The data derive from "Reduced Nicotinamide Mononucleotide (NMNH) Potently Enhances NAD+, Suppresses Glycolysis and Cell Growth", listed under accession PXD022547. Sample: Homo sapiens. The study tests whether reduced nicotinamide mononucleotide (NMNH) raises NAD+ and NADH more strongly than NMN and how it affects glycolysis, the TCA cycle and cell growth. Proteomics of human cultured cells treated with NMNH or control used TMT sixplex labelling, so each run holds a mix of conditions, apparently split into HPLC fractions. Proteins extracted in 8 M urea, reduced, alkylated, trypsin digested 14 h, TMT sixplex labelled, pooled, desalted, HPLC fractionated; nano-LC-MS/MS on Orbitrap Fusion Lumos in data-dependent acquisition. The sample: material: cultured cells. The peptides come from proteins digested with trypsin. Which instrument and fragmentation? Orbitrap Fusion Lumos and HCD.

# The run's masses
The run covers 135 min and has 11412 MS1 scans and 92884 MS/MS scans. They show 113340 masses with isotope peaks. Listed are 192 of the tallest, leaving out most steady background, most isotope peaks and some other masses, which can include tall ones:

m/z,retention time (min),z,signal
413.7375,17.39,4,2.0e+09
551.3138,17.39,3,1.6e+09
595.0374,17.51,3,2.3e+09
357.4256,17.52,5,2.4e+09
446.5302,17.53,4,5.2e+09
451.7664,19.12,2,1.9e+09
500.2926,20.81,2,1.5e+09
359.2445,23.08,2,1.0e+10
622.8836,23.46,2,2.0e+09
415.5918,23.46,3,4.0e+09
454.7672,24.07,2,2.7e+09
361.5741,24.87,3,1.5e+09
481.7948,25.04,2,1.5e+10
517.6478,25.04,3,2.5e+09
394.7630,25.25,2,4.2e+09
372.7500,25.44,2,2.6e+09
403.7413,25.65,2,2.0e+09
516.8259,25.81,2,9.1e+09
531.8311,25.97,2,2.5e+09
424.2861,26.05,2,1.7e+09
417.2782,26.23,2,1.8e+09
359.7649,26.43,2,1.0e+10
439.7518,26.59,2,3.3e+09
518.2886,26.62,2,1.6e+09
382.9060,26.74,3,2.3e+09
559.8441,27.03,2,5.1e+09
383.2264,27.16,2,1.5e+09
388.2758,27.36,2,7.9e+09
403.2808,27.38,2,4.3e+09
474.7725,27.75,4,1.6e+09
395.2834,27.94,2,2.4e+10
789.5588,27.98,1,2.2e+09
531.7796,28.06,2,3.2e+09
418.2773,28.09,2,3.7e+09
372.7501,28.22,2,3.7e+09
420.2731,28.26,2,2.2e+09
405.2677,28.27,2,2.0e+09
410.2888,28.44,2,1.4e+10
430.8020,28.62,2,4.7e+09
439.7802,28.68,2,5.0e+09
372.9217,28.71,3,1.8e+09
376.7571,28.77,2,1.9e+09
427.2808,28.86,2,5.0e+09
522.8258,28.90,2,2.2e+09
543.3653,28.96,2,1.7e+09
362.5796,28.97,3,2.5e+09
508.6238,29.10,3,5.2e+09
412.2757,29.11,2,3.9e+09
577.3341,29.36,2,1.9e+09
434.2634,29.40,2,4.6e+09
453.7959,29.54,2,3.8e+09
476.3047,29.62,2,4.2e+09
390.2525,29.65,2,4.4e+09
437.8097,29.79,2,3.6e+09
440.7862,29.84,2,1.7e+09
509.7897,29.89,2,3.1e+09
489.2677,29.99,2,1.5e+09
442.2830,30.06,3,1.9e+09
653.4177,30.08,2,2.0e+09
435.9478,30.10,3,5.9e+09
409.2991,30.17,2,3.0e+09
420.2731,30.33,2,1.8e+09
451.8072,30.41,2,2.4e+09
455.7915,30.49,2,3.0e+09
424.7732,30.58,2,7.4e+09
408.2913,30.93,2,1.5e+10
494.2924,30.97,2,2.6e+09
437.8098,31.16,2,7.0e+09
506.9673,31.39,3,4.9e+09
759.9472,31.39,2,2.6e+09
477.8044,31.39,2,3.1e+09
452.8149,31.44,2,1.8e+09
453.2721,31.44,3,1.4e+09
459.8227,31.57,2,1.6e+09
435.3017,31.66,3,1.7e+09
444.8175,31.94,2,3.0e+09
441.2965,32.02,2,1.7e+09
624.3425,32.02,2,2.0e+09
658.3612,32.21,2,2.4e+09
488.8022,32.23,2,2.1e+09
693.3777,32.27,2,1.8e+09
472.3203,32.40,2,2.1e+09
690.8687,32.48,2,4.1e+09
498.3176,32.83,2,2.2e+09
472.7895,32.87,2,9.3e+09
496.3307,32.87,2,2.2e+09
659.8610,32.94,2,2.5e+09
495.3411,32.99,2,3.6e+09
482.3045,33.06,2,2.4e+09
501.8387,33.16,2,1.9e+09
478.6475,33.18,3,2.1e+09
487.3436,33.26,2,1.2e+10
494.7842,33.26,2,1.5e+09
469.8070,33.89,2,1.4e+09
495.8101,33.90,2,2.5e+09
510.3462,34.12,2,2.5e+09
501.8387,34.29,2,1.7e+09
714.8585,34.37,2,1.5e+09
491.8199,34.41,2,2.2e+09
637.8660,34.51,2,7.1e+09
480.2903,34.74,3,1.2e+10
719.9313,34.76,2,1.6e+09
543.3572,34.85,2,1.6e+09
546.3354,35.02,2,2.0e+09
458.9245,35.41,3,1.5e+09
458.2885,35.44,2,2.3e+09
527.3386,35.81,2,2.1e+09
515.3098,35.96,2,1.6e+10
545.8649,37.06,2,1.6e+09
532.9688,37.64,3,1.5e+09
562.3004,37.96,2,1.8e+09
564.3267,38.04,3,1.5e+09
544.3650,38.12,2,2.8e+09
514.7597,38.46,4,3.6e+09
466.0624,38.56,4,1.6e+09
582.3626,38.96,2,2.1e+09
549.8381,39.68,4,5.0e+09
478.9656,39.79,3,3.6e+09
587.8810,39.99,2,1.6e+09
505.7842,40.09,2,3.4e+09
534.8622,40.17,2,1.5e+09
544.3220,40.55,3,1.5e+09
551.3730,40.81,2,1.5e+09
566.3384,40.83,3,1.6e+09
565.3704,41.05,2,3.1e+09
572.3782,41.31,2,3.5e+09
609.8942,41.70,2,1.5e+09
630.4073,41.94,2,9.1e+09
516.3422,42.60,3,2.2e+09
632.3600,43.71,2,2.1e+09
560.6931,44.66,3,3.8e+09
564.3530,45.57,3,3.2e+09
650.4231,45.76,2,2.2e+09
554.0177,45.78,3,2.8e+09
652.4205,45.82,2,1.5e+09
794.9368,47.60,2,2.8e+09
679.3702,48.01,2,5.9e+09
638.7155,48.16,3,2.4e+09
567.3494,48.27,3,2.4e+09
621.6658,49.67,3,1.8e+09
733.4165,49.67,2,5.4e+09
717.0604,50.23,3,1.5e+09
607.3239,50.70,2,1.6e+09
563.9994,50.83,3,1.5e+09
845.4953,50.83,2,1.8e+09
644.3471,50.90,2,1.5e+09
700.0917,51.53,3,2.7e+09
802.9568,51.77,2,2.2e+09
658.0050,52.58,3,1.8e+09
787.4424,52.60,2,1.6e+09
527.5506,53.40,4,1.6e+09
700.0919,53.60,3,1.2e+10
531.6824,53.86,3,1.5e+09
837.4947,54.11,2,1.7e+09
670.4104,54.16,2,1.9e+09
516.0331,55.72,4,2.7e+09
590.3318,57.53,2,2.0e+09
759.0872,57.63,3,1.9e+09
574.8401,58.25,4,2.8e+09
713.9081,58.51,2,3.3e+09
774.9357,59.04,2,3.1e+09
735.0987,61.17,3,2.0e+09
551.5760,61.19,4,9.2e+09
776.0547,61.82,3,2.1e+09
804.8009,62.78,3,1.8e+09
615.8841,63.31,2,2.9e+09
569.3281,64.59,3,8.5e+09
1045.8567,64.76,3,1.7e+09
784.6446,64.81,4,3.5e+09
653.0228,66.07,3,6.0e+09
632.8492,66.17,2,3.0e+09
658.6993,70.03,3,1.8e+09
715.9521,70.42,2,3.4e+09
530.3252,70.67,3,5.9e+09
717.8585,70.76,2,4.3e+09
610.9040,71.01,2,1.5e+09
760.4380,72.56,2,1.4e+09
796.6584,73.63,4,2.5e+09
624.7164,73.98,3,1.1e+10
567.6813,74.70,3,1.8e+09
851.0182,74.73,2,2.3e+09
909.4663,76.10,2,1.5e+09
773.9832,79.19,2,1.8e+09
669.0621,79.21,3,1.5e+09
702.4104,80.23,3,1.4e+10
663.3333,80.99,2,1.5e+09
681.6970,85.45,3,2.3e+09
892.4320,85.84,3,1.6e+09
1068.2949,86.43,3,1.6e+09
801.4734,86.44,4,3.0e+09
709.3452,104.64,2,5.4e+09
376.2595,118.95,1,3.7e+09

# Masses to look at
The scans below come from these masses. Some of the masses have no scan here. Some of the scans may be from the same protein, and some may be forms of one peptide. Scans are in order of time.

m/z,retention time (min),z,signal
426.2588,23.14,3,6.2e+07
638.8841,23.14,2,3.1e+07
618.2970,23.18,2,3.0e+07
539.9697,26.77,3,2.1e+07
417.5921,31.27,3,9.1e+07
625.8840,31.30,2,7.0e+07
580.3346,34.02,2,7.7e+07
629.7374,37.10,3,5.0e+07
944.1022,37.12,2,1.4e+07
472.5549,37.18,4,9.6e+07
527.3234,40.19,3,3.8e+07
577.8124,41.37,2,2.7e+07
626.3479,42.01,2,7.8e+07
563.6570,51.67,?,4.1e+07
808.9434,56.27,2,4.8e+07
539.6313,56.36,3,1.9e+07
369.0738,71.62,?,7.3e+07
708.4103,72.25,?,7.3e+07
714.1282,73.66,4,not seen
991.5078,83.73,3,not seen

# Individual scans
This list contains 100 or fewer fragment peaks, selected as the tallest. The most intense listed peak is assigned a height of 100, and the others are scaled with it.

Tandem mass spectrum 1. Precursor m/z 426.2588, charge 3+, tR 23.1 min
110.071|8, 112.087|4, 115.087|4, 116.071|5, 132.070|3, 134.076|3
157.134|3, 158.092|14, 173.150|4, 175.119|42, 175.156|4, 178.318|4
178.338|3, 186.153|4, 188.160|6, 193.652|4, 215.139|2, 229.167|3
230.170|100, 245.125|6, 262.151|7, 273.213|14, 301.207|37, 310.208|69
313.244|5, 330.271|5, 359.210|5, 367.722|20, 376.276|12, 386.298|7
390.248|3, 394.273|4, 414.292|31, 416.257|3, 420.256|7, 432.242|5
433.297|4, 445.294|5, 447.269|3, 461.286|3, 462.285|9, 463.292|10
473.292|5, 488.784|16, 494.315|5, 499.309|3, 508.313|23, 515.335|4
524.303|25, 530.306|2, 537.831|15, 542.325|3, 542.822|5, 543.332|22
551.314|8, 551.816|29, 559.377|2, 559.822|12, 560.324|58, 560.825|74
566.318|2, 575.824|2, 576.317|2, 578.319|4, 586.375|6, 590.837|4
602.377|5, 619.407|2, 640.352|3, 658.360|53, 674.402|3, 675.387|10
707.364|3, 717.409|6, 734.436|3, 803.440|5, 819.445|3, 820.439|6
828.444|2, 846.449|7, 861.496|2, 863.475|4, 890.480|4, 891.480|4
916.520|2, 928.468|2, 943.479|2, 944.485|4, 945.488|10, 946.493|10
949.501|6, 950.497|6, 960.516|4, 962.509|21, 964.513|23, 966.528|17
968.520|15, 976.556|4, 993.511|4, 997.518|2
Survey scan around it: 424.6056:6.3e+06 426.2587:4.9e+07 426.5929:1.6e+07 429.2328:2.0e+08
Possible identities:
#1 [TMT6plex]-AIEDK[TMT6plex]SR 99%
Peaks accounted for: Imm-R-NH3 112.087, y(1)-NH3 158.092, y(1) 175.119, whole tag 230.170, y(2)-NH3 245.125, y(2) 262.151, a(1) 273.213, b(1) 301.207, y(3)(2+) 310.208, y(4)-NH3(2+) 359.210, y(4)(2+) 367.722, a(2) 386.298, b(2) 414.292, precursor-H2O(3+) 420.256, y(5)(2+) 432.242, y(6)(2+) 488.784, b(5)-H2O(2+) 499.309, b(5)(2+) 508.313, a(3) 515.335, b(6)-H2O(2+) 542.822, b(3) 543.332, int DK[TMT6plex]S 560.324, y(3)-NH3 602.377, y(3) 619.407, b(4)-H2O 640.352, b(4) 658.360, y(4)-NH3 717.409, y(4) 734.436, y(5)-NH3 846.449, y(5) 863.475, y(6) 976.556

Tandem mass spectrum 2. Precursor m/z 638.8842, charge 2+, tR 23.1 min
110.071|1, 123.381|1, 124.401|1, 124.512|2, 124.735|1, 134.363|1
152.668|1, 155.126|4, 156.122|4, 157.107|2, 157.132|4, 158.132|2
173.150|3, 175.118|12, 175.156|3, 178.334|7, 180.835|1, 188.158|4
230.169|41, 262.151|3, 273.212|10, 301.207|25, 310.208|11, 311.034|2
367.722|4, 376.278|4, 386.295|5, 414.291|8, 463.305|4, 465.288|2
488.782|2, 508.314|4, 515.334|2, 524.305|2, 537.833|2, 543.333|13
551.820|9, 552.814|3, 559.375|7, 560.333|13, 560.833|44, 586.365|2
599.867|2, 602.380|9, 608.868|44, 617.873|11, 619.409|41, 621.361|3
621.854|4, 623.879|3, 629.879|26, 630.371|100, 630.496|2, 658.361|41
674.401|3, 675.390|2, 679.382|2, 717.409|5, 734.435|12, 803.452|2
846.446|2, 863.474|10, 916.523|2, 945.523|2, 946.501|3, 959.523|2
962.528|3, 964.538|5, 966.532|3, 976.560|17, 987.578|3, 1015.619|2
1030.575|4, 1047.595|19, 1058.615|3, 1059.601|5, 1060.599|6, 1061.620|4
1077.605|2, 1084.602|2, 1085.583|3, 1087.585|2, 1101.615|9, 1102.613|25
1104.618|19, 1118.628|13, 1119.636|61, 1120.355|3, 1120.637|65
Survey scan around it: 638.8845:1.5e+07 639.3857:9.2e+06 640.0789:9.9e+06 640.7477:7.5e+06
Same neutral mass as scan 1, at another charge and at about the same time. Shared peaks include scan 1's y(1), y(2), y(3), y(4), y(4)(2+), y(5), y(6) and y(6)(2+).
Possible identities:
#1 [TMT6plex]-AIEDK[TMT6plex]SR 99%
Peaks accounted for: y(1)-H2O 157.107, y(1) 175.118, whole tag 230.169, y(2) 262.151, a(1) 273.212, b(1) 301.207, y(4)(2+) 367.722, a(2) 386.295, b(2) 414.291, y(6)(2+) 488.782, b(5)(2+) 508.314, a(3) 515.334, b(3) 543.333, y(3)-NH3 602.380, y(3) 619.409, precursor-H2O(2+) 629.879, precursor-NH3(2+) 630.371, b(4) 658.361, y(4)-NH3 717.409, y(4) 734.435, y(5)-NH3 846.446, y(5) 863.474, y(6)-NH3 959.523, y(6) 976.560, b(5) 1015.619

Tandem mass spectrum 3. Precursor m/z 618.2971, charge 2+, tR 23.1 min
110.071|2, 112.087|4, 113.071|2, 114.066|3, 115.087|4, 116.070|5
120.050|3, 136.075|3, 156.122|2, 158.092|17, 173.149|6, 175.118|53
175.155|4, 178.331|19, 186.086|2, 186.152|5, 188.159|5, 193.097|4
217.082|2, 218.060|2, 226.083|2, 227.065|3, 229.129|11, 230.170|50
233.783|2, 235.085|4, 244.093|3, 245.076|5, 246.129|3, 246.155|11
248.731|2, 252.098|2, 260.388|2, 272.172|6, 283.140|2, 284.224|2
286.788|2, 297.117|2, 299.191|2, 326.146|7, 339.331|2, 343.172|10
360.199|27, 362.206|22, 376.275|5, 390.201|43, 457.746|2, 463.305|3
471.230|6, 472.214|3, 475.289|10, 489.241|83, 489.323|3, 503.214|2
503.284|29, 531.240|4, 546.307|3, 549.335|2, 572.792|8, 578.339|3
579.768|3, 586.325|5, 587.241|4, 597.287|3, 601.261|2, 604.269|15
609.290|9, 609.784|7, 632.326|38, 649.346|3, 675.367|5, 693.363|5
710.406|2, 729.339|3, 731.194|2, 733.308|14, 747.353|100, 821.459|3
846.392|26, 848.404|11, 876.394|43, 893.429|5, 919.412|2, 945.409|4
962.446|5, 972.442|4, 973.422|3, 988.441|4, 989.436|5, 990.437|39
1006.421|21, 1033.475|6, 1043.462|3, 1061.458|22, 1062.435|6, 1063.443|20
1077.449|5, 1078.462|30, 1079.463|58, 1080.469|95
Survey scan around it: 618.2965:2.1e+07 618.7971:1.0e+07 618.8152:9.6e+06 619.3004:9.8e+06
Possible identities:
#1 [TMT6plex]-C[Carbamidomethyl]LEDENAR 99%
Peaks accounted for: Imm-R-NH3 112.087, y(1)-NH3 158.092, y(1) 175.118, int NA 186.086, int ED-CO 217.082, int EN-H2O 226.083, int ED-H2O 227.065, y(2)-NH3 229.129, whole tag 230.170, int EN 244.093, int ED 245.076, y(2) 246.155, y(3)-NH3 343.172, y(3) 360.199, a(1) 362.206, b(1) 390.201, y(4)-H2O 471.230, y(4)-NH3 472.214, a(2) 475.289, y(4) 489.241, b(2) 503.284, y(5)-NH3 587.241, y(5) 604.269, precursor-H2O(2+) 609.290, precursor-NH3(2+) 609.784, b(3) 632.326, b(4)-H2O 729.339, y(6) 733.308, b(4) 747.353, y(7) 846.392, a(5) 848.404, b(5) 876.394, a(6) 962.446, b(6) 990.437, b(7)-H2O 1043.462

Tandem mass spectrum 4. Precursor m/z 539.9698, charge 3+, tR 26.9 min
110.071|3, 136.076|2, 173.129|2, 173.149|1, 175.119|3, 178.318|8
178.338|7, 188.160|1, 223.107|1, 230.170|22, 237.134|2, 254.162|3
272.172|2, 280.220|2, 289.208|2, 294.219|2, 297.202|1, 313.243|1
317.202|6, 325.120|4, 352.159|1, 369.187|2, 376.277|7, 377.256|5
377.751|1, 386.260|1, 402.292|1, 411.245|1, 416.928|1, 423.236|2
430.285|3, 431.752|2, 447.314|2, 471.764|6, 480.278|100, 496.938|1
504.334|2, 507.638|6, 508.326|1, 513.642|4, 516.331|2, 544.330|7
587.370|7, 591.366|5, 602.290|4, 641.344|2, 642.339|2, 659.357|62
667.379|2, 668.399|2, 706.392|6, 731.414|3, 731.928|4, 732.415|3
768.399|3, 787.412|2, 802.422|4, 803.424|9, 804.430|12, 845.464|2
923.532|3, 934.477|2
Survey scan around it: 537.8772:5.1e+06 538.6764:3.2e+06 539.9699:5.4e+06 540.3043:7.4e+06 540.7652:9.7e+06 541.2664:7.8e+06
Possible identities:
#1 [TMT6plex]-SLNDPRDSQK[TMT6plex] 99%
Peaks accounted for: whole tag 230.170, int PR 254.162, a(1) 289.208, b(1) 317.202, int DPR 369.187, y(1) 376.277, a(2) 402.292, y(5)-NH3(2+) 423.236, b(2) 430.285, y(5)(2+) 431.752, y(6)-NH3(2+) 471.764, y(6)(2+) 480.278, y(2) 504.334, a(3) 516.331, b(3) 544.330, y(3) 591.366, b(4)-H2O 641.344, b(4) 659.357, y(4) 706.392, y(5)-NH3 845.464

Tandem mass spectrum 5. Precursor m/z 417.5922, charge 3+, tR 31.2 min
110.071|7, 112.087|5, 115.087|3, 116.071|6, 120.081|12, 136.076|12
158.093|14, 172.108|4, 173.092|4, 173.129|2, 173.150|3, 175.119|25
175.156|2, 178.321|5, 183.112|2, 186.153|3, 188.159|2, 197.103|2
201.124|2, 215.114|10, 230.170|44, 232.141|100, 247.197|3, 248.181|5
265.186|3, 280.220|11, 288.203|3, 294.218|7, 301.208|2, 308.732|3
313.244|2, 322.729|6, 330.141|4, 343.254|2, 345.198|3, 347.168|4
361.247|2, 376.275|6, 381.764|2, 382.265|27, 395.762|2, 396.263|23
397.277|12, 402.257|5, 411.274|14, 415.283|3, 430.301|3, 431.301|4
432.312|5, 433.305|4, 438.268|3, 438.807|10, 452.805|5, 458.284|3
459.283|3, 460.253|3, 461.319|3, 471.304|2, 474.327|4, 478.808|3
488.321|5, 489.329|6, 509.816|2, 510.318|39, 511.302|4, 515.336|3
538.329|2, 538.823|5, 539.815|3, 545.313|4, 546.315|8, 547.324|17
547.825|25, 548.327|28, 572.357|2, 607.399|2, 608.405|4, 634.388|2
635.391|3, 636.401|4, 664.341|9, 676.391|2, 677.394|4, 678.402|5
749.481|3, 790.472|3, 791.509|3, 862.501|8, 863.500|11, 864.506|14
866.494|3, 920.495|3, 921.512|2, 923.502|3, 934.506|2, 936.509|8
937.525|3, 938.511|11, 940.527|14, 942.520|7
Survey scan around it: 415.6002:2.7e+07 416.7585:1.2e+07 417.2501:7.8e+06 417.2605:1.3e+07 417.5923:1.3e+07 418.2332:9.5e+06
Possible identities:
#1 [TMT6plex]-K[TMT6plex]GFIDGR 99%
Peaks accounted for: Imm-R-NH3 112.087, Imm-F 120.081, y(1)-NH3 158.093, y(1) 175.119, y(2)-NH3 215.114, whole tag 230.170, y(2) 232.141, b(1)(2+) 294.218, b(2)(2+) 322.729, y(3)-NH3 330.141, y(3) 347.168, b(3)(2+) 396.263, b(4)(2+) 452.805, y(4) 460.253, b(5)(2+) 510.318, y(6) 664.341

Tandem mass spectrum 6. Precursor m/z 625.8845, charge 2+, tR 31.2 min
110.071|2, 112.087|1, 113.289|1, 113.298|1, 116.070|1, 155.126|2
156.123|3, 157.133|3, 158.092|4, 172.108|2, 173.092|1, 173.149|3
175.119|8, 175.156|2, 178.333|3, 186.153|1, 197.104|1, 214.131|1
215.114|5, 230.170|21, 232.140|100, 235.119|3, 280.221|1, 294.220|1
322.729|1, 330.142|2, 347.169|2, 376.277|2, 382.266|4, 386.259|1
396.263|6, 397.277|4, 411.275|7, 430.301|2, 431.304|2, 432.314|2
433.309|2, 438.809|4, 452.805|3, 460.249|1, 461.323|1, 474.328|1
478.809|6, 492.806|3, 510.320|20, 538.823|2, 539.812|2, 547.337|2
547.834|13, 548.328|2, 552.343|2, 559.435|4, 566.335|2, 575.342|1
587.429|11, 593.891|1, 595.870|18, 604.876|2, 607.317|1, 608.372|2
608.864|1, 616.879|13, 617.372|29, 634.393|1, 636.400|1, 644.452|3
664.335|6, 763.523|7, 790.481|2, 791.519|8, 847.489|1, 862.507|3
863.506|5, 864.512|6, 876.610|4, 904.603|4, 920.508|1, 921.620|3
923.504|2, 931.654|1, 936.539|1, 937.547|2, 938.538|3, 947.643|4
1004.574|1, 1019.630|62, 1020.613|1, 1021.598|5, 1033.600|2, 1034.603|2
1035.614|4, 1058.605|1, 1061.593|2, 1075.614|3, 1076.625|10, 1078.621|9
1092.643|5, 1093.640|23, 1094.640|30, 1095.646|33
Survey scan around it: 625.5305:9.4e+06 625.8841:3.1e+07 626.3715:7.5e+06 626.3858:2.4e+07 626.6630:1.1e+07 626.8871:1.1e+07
Same neutral mass as scan 5, at another charge and at about the same time. Shared peaks include scan 5's b(4)(2+), b(5)(2+), y(1), y(2), y(3), y(4) and y(6).
Possible identities:
#1 [TMT6plex]-K[TMT6plex]GFIDGR 99%
Peaks accounted for: Imm-R-NH3 112.087, y(1)-NH3 158.092, y(1) 175.119, y(2)-H2O 214.131, y(2)-NH3 215.114, whole tag 230.170, y(2) 232.140, y(3)-NH3 330.142, y(3) 347.169, b(4)(2+) 452.805, y(4) 460.249, b(5)(2+) 510.320, b(6)(2+) 538.823, a(1) 559.435, b(1) 587.429, y(5) 607.317, precursor-H2O(2+) 616.879, precursor-NH3(2+) 617.372, b(2) 644.452, y(6) 664.335, a(3) 763.523, b(3) 791.519, a(4) 876.610, b(4) 904.603, b(5) 1019.630

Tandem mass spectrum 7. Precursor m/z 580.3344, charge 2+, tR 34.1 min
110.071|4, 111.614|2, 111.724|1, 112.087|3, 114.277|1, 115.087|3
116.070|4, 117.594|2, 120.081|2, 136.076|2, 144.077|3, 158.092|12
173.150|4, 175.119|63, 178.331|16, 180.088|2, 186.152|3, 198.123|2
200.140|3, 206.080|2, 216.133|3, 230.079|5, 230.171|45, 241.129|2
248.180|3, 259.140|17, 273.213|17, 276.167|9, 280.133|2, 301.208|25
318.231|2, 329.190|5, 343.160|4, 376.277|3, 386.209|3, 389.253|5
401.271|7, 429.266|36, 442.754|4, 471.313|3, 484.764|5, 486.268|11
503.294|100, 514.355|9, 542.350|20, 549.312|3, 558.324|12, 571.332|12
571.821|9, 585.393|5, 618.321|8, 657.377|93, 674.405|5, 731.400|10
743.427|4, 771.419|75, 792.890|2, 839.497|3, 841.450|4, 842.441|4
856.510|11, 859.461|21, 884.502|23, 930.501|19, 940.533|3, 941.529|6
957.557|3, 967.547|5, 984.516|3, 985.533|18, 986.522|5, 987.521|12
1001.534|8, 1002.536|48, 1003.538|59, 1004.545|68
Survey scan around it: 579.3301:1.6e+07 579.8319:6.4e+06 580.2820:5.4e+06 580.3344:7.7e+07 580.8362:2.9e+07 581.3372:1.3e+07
Possible identities:
#1 [TMT6plex]-AQIDNLTR 99%
Peaks accounted for: Imm-R-NH3 112.087, y(1)-NH3 158.092, y(1) 175.119, int DN 230.079, whole tag 230.171, y(2)-NH3 259.140, a(1) 273.213, y(2) 276.167, b(1) 301.208, int IDN 343.160, y(3) 389.253, a(2) 401.271, b(2) 429.266, y(4)-NH3 486.268, y(4) 503.294, a(3) 514.355, b(3) 542.350, precursor-H2O(2+) 571.332, precursor-NH3(2+) 571.821, y(5) 618.321, b(4) 657.377, y(6) 731.400, a(5) 743.427, b(5) 771.419, y(7)-H2O 841.450, y(7)-NH3 842.441, a(6) 856.510, y(7) 859.461, b(6) 884.502, b(7)-H2O 967.547

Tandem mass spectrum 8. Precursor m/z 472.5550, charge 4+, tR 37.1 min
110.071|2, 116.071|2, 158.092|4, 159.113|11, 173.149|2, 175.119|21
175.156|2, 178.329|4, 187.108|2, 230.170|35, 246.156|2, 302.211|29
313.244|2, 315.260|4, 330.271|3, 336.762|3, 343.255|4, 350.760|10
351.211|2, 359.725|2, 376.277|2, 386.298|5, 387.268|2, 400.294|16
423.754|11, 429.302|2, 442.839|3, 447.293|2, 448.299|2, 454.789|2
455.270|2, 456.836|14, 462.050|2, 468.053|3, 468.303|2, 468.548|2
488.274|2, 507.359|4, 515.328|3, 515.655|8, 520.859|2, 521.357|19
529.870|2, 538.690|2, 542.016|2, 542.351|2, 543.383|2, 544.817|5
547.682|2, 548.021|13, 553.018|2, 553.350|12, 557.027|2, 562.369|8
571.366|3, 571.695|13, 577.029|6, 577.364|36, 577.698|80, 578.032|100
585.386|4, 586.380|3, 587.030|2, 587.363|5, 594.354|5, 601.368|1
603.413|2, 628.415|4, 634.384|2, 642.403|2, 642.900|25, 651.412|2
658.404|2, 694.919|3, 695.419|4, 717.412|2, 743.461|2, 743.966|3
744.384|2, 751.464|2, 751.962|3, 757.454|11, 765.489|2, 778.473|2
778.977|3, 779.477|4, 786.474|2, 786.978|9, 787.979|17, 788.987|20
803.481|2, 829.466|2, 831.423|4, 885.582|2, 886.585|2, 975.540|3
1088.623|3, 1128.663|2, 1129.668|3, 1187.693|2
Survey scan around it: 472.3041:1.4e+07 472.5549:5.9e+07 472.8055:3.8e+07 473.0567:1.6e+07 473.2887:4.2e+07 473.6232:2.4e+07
Possible identities:
#1 [TMT6plex]-IK[TMT6plex]VLEQDK[TMT6plex]AR 99%
Peaks accounted for: y(1)-NH3 158.092, y(1) 175.119, whole tag 230.170, y(2) 246.156, y(3)(2+) 302.211, a(1) 315.260, b(1) 343.255, b(2)(2+) 350.760, y(4)-NH3(2+) 351.211, y(4)(2+) 359.725, b(3)(2+) 400.294, y(5)(2+) 423.754, b(4)(2+) 456.836, precursor-H2O(4+) 468.053, precursor-NH3(4+) 468.303, y(6)(2+) 488.274, y(9)(3+) 515.655, b(5)(2+) 521.357, y(7)(2+) 544.817, b(8)(3+) 548.021, b(9)(3+) 571.695, b(6)(2+) 585.386, y(8)(2+) 594.354, y(3) 603.413, b(7)-NH3(2+) 634.384, b(7)(2+) 642.900, y(5)-NH3 829.466, y(6) 975.540, y(7) 1088.623, y(8) 1187.693

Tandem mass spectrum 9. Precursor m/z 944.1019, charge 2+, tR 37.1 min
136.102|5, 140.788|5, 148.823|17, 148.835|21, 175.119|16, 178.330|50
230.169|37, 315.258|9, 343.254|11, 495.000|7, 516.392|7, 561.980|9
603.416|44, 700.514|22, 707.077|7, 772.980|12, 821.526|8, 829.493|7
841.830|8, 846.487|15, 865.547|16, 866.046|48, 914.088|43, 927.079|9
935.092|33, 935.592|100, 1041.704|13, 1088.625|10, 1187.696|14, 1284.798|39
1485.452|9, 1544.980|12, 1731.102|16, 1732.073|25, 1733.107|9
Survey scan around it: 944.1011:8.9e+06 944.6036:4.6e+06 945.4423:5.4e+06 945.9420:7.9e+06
The same neutral mass as scan 8, in a different charge state and at about the same time. Shared peaks include that scan's b(1), y(1), y(3), y(7) and y(8).
Possible identities:
#1 [TMT6plex]-IK[TMT6plex]VLEQDK[TMT6plex]AR 99%
Peaks accounted for: y(1) 175.119, whole tag 230.169, a(1) 315.258, b(1) 343.254, y(3) 603.416, b(2) 700.514, y(9)(2+) 772.980, b(8)(2+) 821.526, y(5) 846.487, precursor-H2O(2+) 935.092, precursor-NH3(2+) 935.592, b(5) 1041.704, y(7) 1088.625, y(8) 1187.696, b(7) 1284.798

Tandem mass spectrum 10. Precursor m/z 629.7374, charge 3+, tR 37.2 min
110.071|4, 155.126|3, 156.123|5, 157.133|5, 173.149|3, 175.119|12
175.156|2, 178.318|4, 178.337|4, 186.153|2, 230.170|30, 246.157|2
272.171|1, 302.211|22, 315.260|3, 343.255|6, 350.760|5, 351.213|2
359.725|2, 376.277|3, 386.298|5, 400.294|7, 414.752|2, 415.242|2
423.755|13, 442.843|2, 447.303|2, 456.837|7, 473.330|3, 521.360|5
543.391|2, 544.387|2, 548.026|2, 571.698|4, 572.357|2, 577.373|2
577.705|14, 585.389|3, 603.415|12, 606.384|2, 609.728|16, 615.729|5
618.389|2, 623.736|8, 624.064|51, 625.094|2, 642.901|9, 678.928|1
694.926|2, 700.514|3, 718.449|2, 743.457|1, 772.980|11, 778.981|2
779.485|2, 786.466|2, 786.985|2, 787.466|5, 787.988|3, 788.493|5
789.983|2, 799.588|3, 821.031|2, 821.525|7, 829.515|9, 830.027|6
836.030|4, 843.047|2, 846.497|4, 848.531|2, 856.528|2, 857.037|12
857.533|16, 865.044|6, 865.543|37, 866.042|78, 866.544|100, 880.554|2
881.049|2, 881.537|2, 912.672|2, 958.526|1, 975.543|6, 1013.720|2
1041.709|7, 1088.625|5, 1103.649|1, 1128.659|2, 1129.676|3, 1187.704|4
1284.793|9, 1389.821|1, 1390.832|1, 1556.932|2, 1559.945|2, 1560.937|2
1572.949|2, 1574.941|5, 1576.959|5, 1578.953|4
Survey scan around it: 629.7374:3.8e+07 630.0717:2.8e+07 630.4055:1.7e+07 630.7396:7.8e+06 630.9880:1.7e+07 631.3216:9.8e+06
The same neutral mass as scan 8, at another charge and at about the same time. Recurring here: scan 8's y(2), y(3), y(3)(2+), y(4)(2+), y(5)(2+), y(6), y(7) and y(8).
Possible identities:
#1 [TMT6plex]-IK[TMT6plex]VLEQDK[TMT6plex]AR 99%
Peaks accounted for: y(1) 175.119, whole tag 230.170, y(2) 246.157, y(3)(2+) 302.211, a(1) 315.260, b(1) 343.255, b(2)(2+) 350.760, y(4)-NH3(2+) 351.213, y(4)(2+) 359.725, b(3)(2+) 400.294, y(5)-H2O(2+) 414.752, y(5)-NH3(2+) 415.242, y(5)(2+) 423.755, b(4)(2+) 456.837, b(5)(2+) 521.360, b(6)(2+) 585.389, y(3) 603.415, precursor-H2O(3+) 623.736, precursor-NH3(3+) 624.064, b(7)(2+) 642.901, b(2) 700.514, y(4) 718.449, y(9)(2+) 772.980, b(3) 799.588, b(8)(2+) 821.525, y(5) 846.497, b(9)-NH3(2+) 848.531, b(4) 912.672, y(6)-NH3 958.526, y(6) 975.543, a(5) 1013.720, b(5) 1041.709, y(7) 1088.625, y(8) 1187.704, b(7) 1284.793

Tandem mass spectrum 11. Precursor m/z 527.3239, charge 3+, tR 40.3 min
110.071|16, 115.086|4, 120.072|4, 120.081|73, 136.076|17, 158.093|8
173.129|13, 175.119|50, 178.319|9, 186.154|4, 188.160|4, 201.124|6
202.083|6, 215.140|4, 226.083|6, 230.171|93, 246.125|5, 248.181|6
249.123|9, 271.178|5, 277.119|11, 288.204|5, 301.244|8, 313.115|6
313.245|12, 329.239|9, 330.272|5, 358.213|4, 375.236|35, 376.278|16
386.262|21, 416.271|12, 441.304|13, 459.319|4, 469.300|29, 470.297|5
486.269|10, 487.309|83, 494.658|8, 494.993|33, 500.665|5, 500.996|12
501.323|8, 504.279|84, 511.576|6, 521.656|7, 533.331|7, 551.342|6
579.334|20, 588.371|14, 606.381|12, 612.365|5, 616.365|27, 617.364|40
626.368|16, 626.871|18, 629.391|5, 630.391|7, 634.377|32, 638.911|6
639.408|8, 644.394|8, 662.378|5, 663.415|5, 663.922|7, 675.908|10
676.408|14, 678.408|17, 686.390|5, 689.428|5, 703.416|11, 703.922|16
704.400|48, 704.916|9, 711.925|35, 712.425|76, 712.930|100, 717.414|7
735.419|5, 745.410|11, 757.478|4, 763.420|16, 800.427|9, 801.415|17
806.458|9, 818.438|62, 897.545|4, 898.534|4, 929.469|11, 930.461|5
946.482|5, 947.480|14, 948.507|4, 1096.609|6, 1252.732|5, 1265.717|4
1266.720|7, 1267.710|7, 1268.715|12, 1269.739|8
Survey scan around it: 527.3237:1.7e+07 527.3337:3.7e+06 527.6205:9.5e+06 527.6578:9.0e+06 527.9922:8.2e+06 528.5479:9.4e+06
Possible identities:
#1 [TMT6plex]-VSYVQLK[TMT6plex]ER 99%
Peaks accounted for: Imm-Y 136.076, y(1)-NH3 158.093, y(1) 175.119, whole tag 230.171, a(1) 301.244, b(1) 329.239, b(2) 416.271, y(6)(2+) 501.323, precursor-NH3(3+) 521.656, a(3) 551.342, b(3) 579.334, y(8)-H2O(2+) 617.364, y(8)(2+) 626.368, y(8)(2+) isotope 626.871, b(7)-NH3(2+) 630.391, b(7)(2+) 638.911, b(7)(2+) isotope 639.408, y(3)-NH3 644.394, b(4) 678.408, b(8)(2+) 703.416, b(8)(2+) isotope 703.922, y(4)-NH3 757.478, b(5) 806.458

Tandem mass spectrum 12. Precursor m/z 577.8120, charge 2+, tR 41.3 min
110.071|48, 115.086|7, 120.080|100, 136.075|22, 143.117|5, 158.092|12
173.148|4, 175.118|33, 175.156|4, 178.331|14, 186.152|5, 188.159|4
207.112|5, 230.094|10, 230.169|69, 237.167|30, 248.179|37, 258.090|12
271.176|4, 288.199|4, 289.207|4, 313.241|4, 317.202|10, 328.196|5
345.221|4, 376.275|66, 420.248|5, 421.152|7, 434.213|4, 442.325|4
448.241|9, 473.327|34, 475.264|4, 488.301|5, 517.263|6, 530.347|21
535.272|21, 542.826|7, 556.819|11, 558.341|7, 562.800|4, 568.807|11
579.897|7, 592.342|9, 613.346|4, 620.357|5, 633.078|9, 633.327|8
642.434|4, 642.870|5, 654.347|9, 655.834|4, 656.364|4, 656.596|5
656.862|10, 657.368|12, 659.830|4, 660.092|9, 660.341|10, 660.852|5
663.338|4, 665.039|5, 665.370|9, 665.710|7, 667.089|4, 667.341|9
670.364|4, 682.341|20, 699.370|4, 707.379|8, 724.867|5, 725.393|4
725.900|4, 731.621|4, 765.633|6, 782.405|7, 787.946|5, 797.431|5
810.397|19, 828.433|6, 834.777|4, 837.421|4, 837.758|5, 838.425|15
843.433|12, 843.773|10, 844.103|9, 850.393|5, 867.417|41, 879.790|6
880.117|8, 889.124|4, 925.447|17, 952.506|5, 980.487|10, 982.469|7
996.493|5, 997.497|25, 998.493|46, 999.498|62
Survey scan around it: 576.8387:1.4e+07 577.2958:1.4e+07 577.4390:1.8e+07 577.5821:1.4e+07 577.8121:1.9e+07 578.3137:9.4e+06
Possible identities:
#1 [TMT6plex]-SMSFQGIR 99%
Peaks accounted for: Imm-F 120.080, y(1)-NH3 158.092, y(1) 175.118, whole tag 230.169, y(2)-NH3 271.176, y(2) 288.199, a(1) 289.207, b(1) 317.202, y(3)-NH3 328.196, y(3) 345.221, a(2) 420.248, b(2) 448.241, b(3)-H2O 517.263, b(3) 535.272, precursor-H2O(2+) 568.807, y(5) 620.357, a(4) 654.347, b(4) 682.341, y(6) 707.379, a(5) 782.405, b(5) 810.397, y(7) 838.425, b(6)-NH3 850.393, b(6) 867.417

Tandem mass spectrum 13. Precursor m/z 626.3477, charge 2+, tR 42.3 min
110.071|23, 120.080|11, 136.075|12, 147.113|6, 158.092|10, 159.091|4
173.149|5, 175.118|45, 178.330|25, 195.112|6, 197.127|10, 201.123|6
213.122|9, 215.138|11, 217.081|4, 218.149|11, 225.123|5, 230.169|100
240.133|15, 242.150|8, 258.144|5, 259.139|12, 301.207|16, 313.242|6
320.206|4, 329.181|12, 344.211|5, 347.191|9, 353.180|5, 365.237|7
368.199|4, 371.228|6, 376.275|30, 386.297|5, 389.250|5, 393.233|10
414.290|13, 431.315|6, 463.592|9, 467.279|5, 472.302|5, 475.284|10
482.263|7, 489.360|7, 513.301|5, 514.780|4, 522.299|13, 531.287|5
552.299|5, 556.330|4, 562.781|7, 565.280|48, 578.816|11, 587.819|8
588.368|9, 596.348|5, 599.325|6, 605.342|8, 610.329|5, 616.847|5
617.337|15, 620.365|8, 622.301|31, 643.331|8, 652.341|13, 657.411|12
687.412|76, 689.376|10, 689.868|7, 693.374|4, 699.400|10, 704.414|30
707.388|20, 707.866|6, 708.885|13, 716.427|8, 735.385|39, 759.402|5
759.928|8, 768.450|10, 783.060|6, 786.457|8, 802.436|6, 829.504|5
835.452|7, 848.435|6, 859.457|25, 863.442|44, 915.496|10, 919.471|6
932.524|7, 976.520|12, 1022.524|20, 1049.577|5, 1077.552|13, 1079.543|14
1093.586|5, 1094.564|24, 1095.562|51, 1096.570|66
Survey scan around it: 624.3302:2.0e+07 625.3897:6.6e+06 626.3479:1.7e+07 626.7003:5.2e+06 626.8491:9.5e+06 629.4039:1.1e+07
Possible identities:
#1 [TMT6plex]-YGDGIQLTR 99%
Peaks accounted for: Imm-Y 136.075, y(1)-NH3 158.092, y(1) 175.118, whole tag 230.169, y(2)-NH3 259.139, y(6)(2+) 344.211, a(1) 365.237, y(3) 389.250, b(1) 393.233, b(3) 565.280, precursor-H2O(2+) 617.337, b(4) 622.301, y(6) 687.412, a(5) 707.388, b(5) 735.385, y(7) 802.436, a(6) 835.452, y(8) 859.457, b(6) 863.442, b(7) 976.520

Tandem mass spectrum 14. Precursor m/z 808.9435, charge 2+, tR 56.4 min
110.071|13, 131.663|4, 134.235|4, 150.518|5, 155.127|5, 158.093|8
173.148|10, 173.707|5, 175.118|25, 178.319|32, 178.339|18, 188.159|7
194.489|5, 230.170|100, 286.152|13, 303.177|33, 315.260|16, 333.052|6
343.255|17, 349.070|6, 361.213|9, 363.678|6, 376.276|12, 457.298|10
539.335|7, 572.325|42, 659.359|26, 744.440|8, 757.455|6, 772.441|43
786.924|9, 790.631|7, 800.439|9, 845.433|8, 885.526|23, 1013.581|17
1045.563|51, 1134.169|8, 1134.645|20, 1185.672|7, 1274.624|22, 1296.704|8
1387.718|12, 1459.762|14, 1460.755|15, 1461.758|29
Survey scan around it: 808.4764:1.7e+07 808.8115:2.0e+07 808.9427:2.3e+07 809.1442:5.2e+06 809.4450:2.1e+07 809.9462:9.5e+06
Possible identities:
#1 [TMT6plex]-LNDSILQATEQR 99%
Peaks accounted for: y(1)-NH3 158.093, y(1) 175.118, whole tag 230.170, y(2)-NH3 286.152, y(2) 303.177, a(1) 315.260, b(1) 343.255, b(2) 457.298, b(3) 572.325, b(4) 659.359, b(5) 772.441, precursor-NH3(2+) 800.439, b(6) 885.526, b(7) 1013.581, y(9) 1045.563, b(9) 1185.672, y(11) 1274.624, b(10)-H2O 1296.704

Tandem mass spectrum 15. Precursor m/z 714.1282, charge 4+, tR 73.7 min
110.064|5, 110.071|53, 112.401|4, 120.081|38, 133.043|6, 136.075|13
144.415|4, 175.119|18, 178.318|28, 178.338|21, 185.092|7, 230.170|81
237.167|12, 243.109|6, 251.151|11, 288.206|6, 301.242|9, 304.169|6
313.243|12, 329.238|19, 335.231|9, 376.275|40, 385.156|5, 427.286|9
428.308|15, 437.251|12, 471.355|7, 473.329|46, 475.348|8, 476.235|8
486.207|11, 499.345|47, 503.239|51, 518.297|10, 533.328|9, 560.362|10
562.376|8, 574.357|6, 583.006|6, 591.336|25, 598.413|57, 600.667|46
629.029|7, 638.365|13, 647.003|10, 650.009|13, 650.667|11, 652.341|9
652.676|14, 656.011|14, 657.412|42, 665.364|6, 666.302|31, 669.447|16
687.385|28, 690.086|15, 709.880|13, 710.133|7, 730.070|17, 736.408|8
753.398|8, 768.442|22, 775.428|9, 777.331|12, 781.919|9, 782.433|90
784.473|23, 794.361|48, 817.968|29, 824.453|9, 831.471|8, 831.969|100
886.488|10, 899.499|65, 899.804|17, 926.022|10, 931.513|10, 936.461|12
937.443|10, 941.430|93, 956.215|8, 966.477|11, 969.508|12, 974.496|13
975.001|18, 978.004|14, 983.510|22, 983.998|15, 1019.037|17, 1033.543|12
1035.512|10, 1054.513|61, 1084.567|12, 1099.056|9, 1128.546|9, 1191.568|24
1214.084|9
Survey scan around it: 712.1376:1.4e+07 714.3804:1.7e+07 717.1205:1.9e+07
Possible identities:
#1 [TMT6plex]-VVAVADDFC[Carbamidomethyl]K[TMT6plex]VHLFQYPC[Carbamidomethyl]AR 99%
Peaks accounted for: Imm-H 110.071, Imm-F 120.081, Imm-C(cam) 133.043, Imm-Y 136.075, y(1) 175.119, whole tag 230.170, int HL 251.151, a(1) 301.242, b(1) 329.238, b(2) 428.308, y(4)-NH3 486.207, b(3) 499.345, y(4) 503.239, int C[Carbamidomethyl]K[TMT6plex] 518.297, b(4) 598.413, b(12)(3+) 600.667, b(13)(3+) 638.365, y(13)(3+) 652.341, y(13)(3+) isotope 652.676, int FC[Carbamidomethyl]K[TMT6plex] 665.364, y(5) 666.302, b(5) 669.447, b(14)(3+) 687.385, b(15)(3+) 730.070, y(6)-NH3 777.331, b(10)(2+) 782.433, b(6) 784.473, y(6) 794.361, y(11)(2+) 824.453, b(11)(2+) 831.969, b(7) 899.499, y(7) 941.430, y(13)(2+) 978.004, y(14)(2+) 1035.512, y(8) 1054.513, y(16)(2+) 1128.546, y(9) 1191.568

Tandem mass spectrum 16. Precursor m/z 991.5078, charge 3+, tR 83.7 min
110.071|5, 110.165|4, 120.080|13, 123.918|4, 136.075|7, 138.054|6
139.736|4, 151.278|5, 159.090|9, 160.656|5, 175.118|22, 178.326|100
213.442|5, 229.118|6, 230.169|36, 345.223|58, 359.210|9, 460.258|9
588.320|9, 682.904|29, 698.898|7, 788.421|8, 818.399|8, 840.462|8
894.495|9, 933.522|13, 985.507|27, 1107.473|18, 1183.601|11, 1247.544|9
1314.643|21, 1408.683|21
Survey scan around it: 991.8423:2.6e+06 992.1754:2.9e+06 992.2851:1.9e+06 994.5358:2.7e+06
Possible identities:
#1 [TMT6plex]-ETQTEC[Carbamidomethyl]EWTVDTSK[TMT6plex]LVFDGLR 90%
Peaks accounted for: Imm-F 120.080, Imm-W 159.090, y(1) 175.118, whole tag 230.169, y(3) 345.223, b(1) 359.210, b(2) 460.258, b(3) 588.320, y(10)(2+) 682.904, b(5) 818.399, y(14)(2+) 933.522, precursor-H2O(3+) 985.507, b(7) 1107.473, b(16)(2+) 1183.601, b(18)(2+) 1314.643

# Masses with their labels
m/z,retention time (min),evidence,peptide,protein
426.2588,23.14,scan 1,[TMT6plex]-AIEDK[TMT6plex]SR,DSP
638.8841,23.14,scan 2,[TMT6plex]-AIEDK[TMT6plex]SR,DSP
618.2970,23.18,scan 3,[TMT6plex]-C[Carbamidomethyl]LEDENAR,DSP
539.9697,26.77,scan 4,[TMT6plex]-SLNDPRDSQK[TMT6plex],DSP
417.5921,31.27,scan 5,[TMT6plex]-K[TMT6plex]GFIDGR,DSP
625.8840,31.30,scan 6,[TMT6plex]-K[TMT6plex]GFIDGR,DSP
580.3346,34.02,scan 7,[TMT6plex]-AQIDNLTR,DSP
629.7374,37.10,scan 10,[TMT6plex]-IK[TMT6plex]VLEQDK[TMT6plex]AR,DSP
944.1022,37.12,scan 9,[TMT6plex]-IK[TMT6plex]VLEQDK[TMT6plex]AR,DSP
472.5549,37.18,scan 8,[TMT6plex]-IK[TMT6plex]VLEQDK[TMT6plex]AR,DSP
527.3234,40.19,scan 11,[TMT6plex]-VSYVQLK[TMT6plex]ER,DSP
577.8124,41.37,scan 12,[TMT6plex]-SMSFQGIR,DSP
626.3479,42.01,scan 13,[TMT6plex]-YGDGIQLTR,DSP
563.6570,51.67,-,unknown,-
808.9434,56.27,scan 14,[TMT6plex]-LNDSILQATEQR,DSP
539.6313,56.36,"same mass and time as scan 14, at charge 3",[TMT6plex]-LNDSILQATEQR,DSP
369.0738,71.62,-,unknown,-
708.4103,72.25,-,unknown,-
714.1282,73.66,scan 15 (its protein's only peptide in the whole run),[TMT6plex]-VVAVADDFC[Carbamidomethyl]K[TMT6plex]VHLFQYPC[Carbamidomethyl]AR,EML3 (rests on one peptide)
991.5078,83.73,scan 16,[TMT6plex]-ETQTEC[Carbamidomethyl]EWTVDTSK[TMT6plex]LVFDGLR,DSP

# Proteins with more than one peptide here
- Scans 1, 2, 3, 4, 5, 6, 7, 8, 9, 10, 11, 12, 13, 14 and 16: 11 peptides of Desmoplakin (DSP, P15924). These scans cover residues 95-103, 1256-1267, 1393-1400, 1499-1506, 1688-1694, 1819-1828, 1952-1972, 2161-2170, 2181-2189, 2207-2214 and 2753-2759 of its 2871 residues.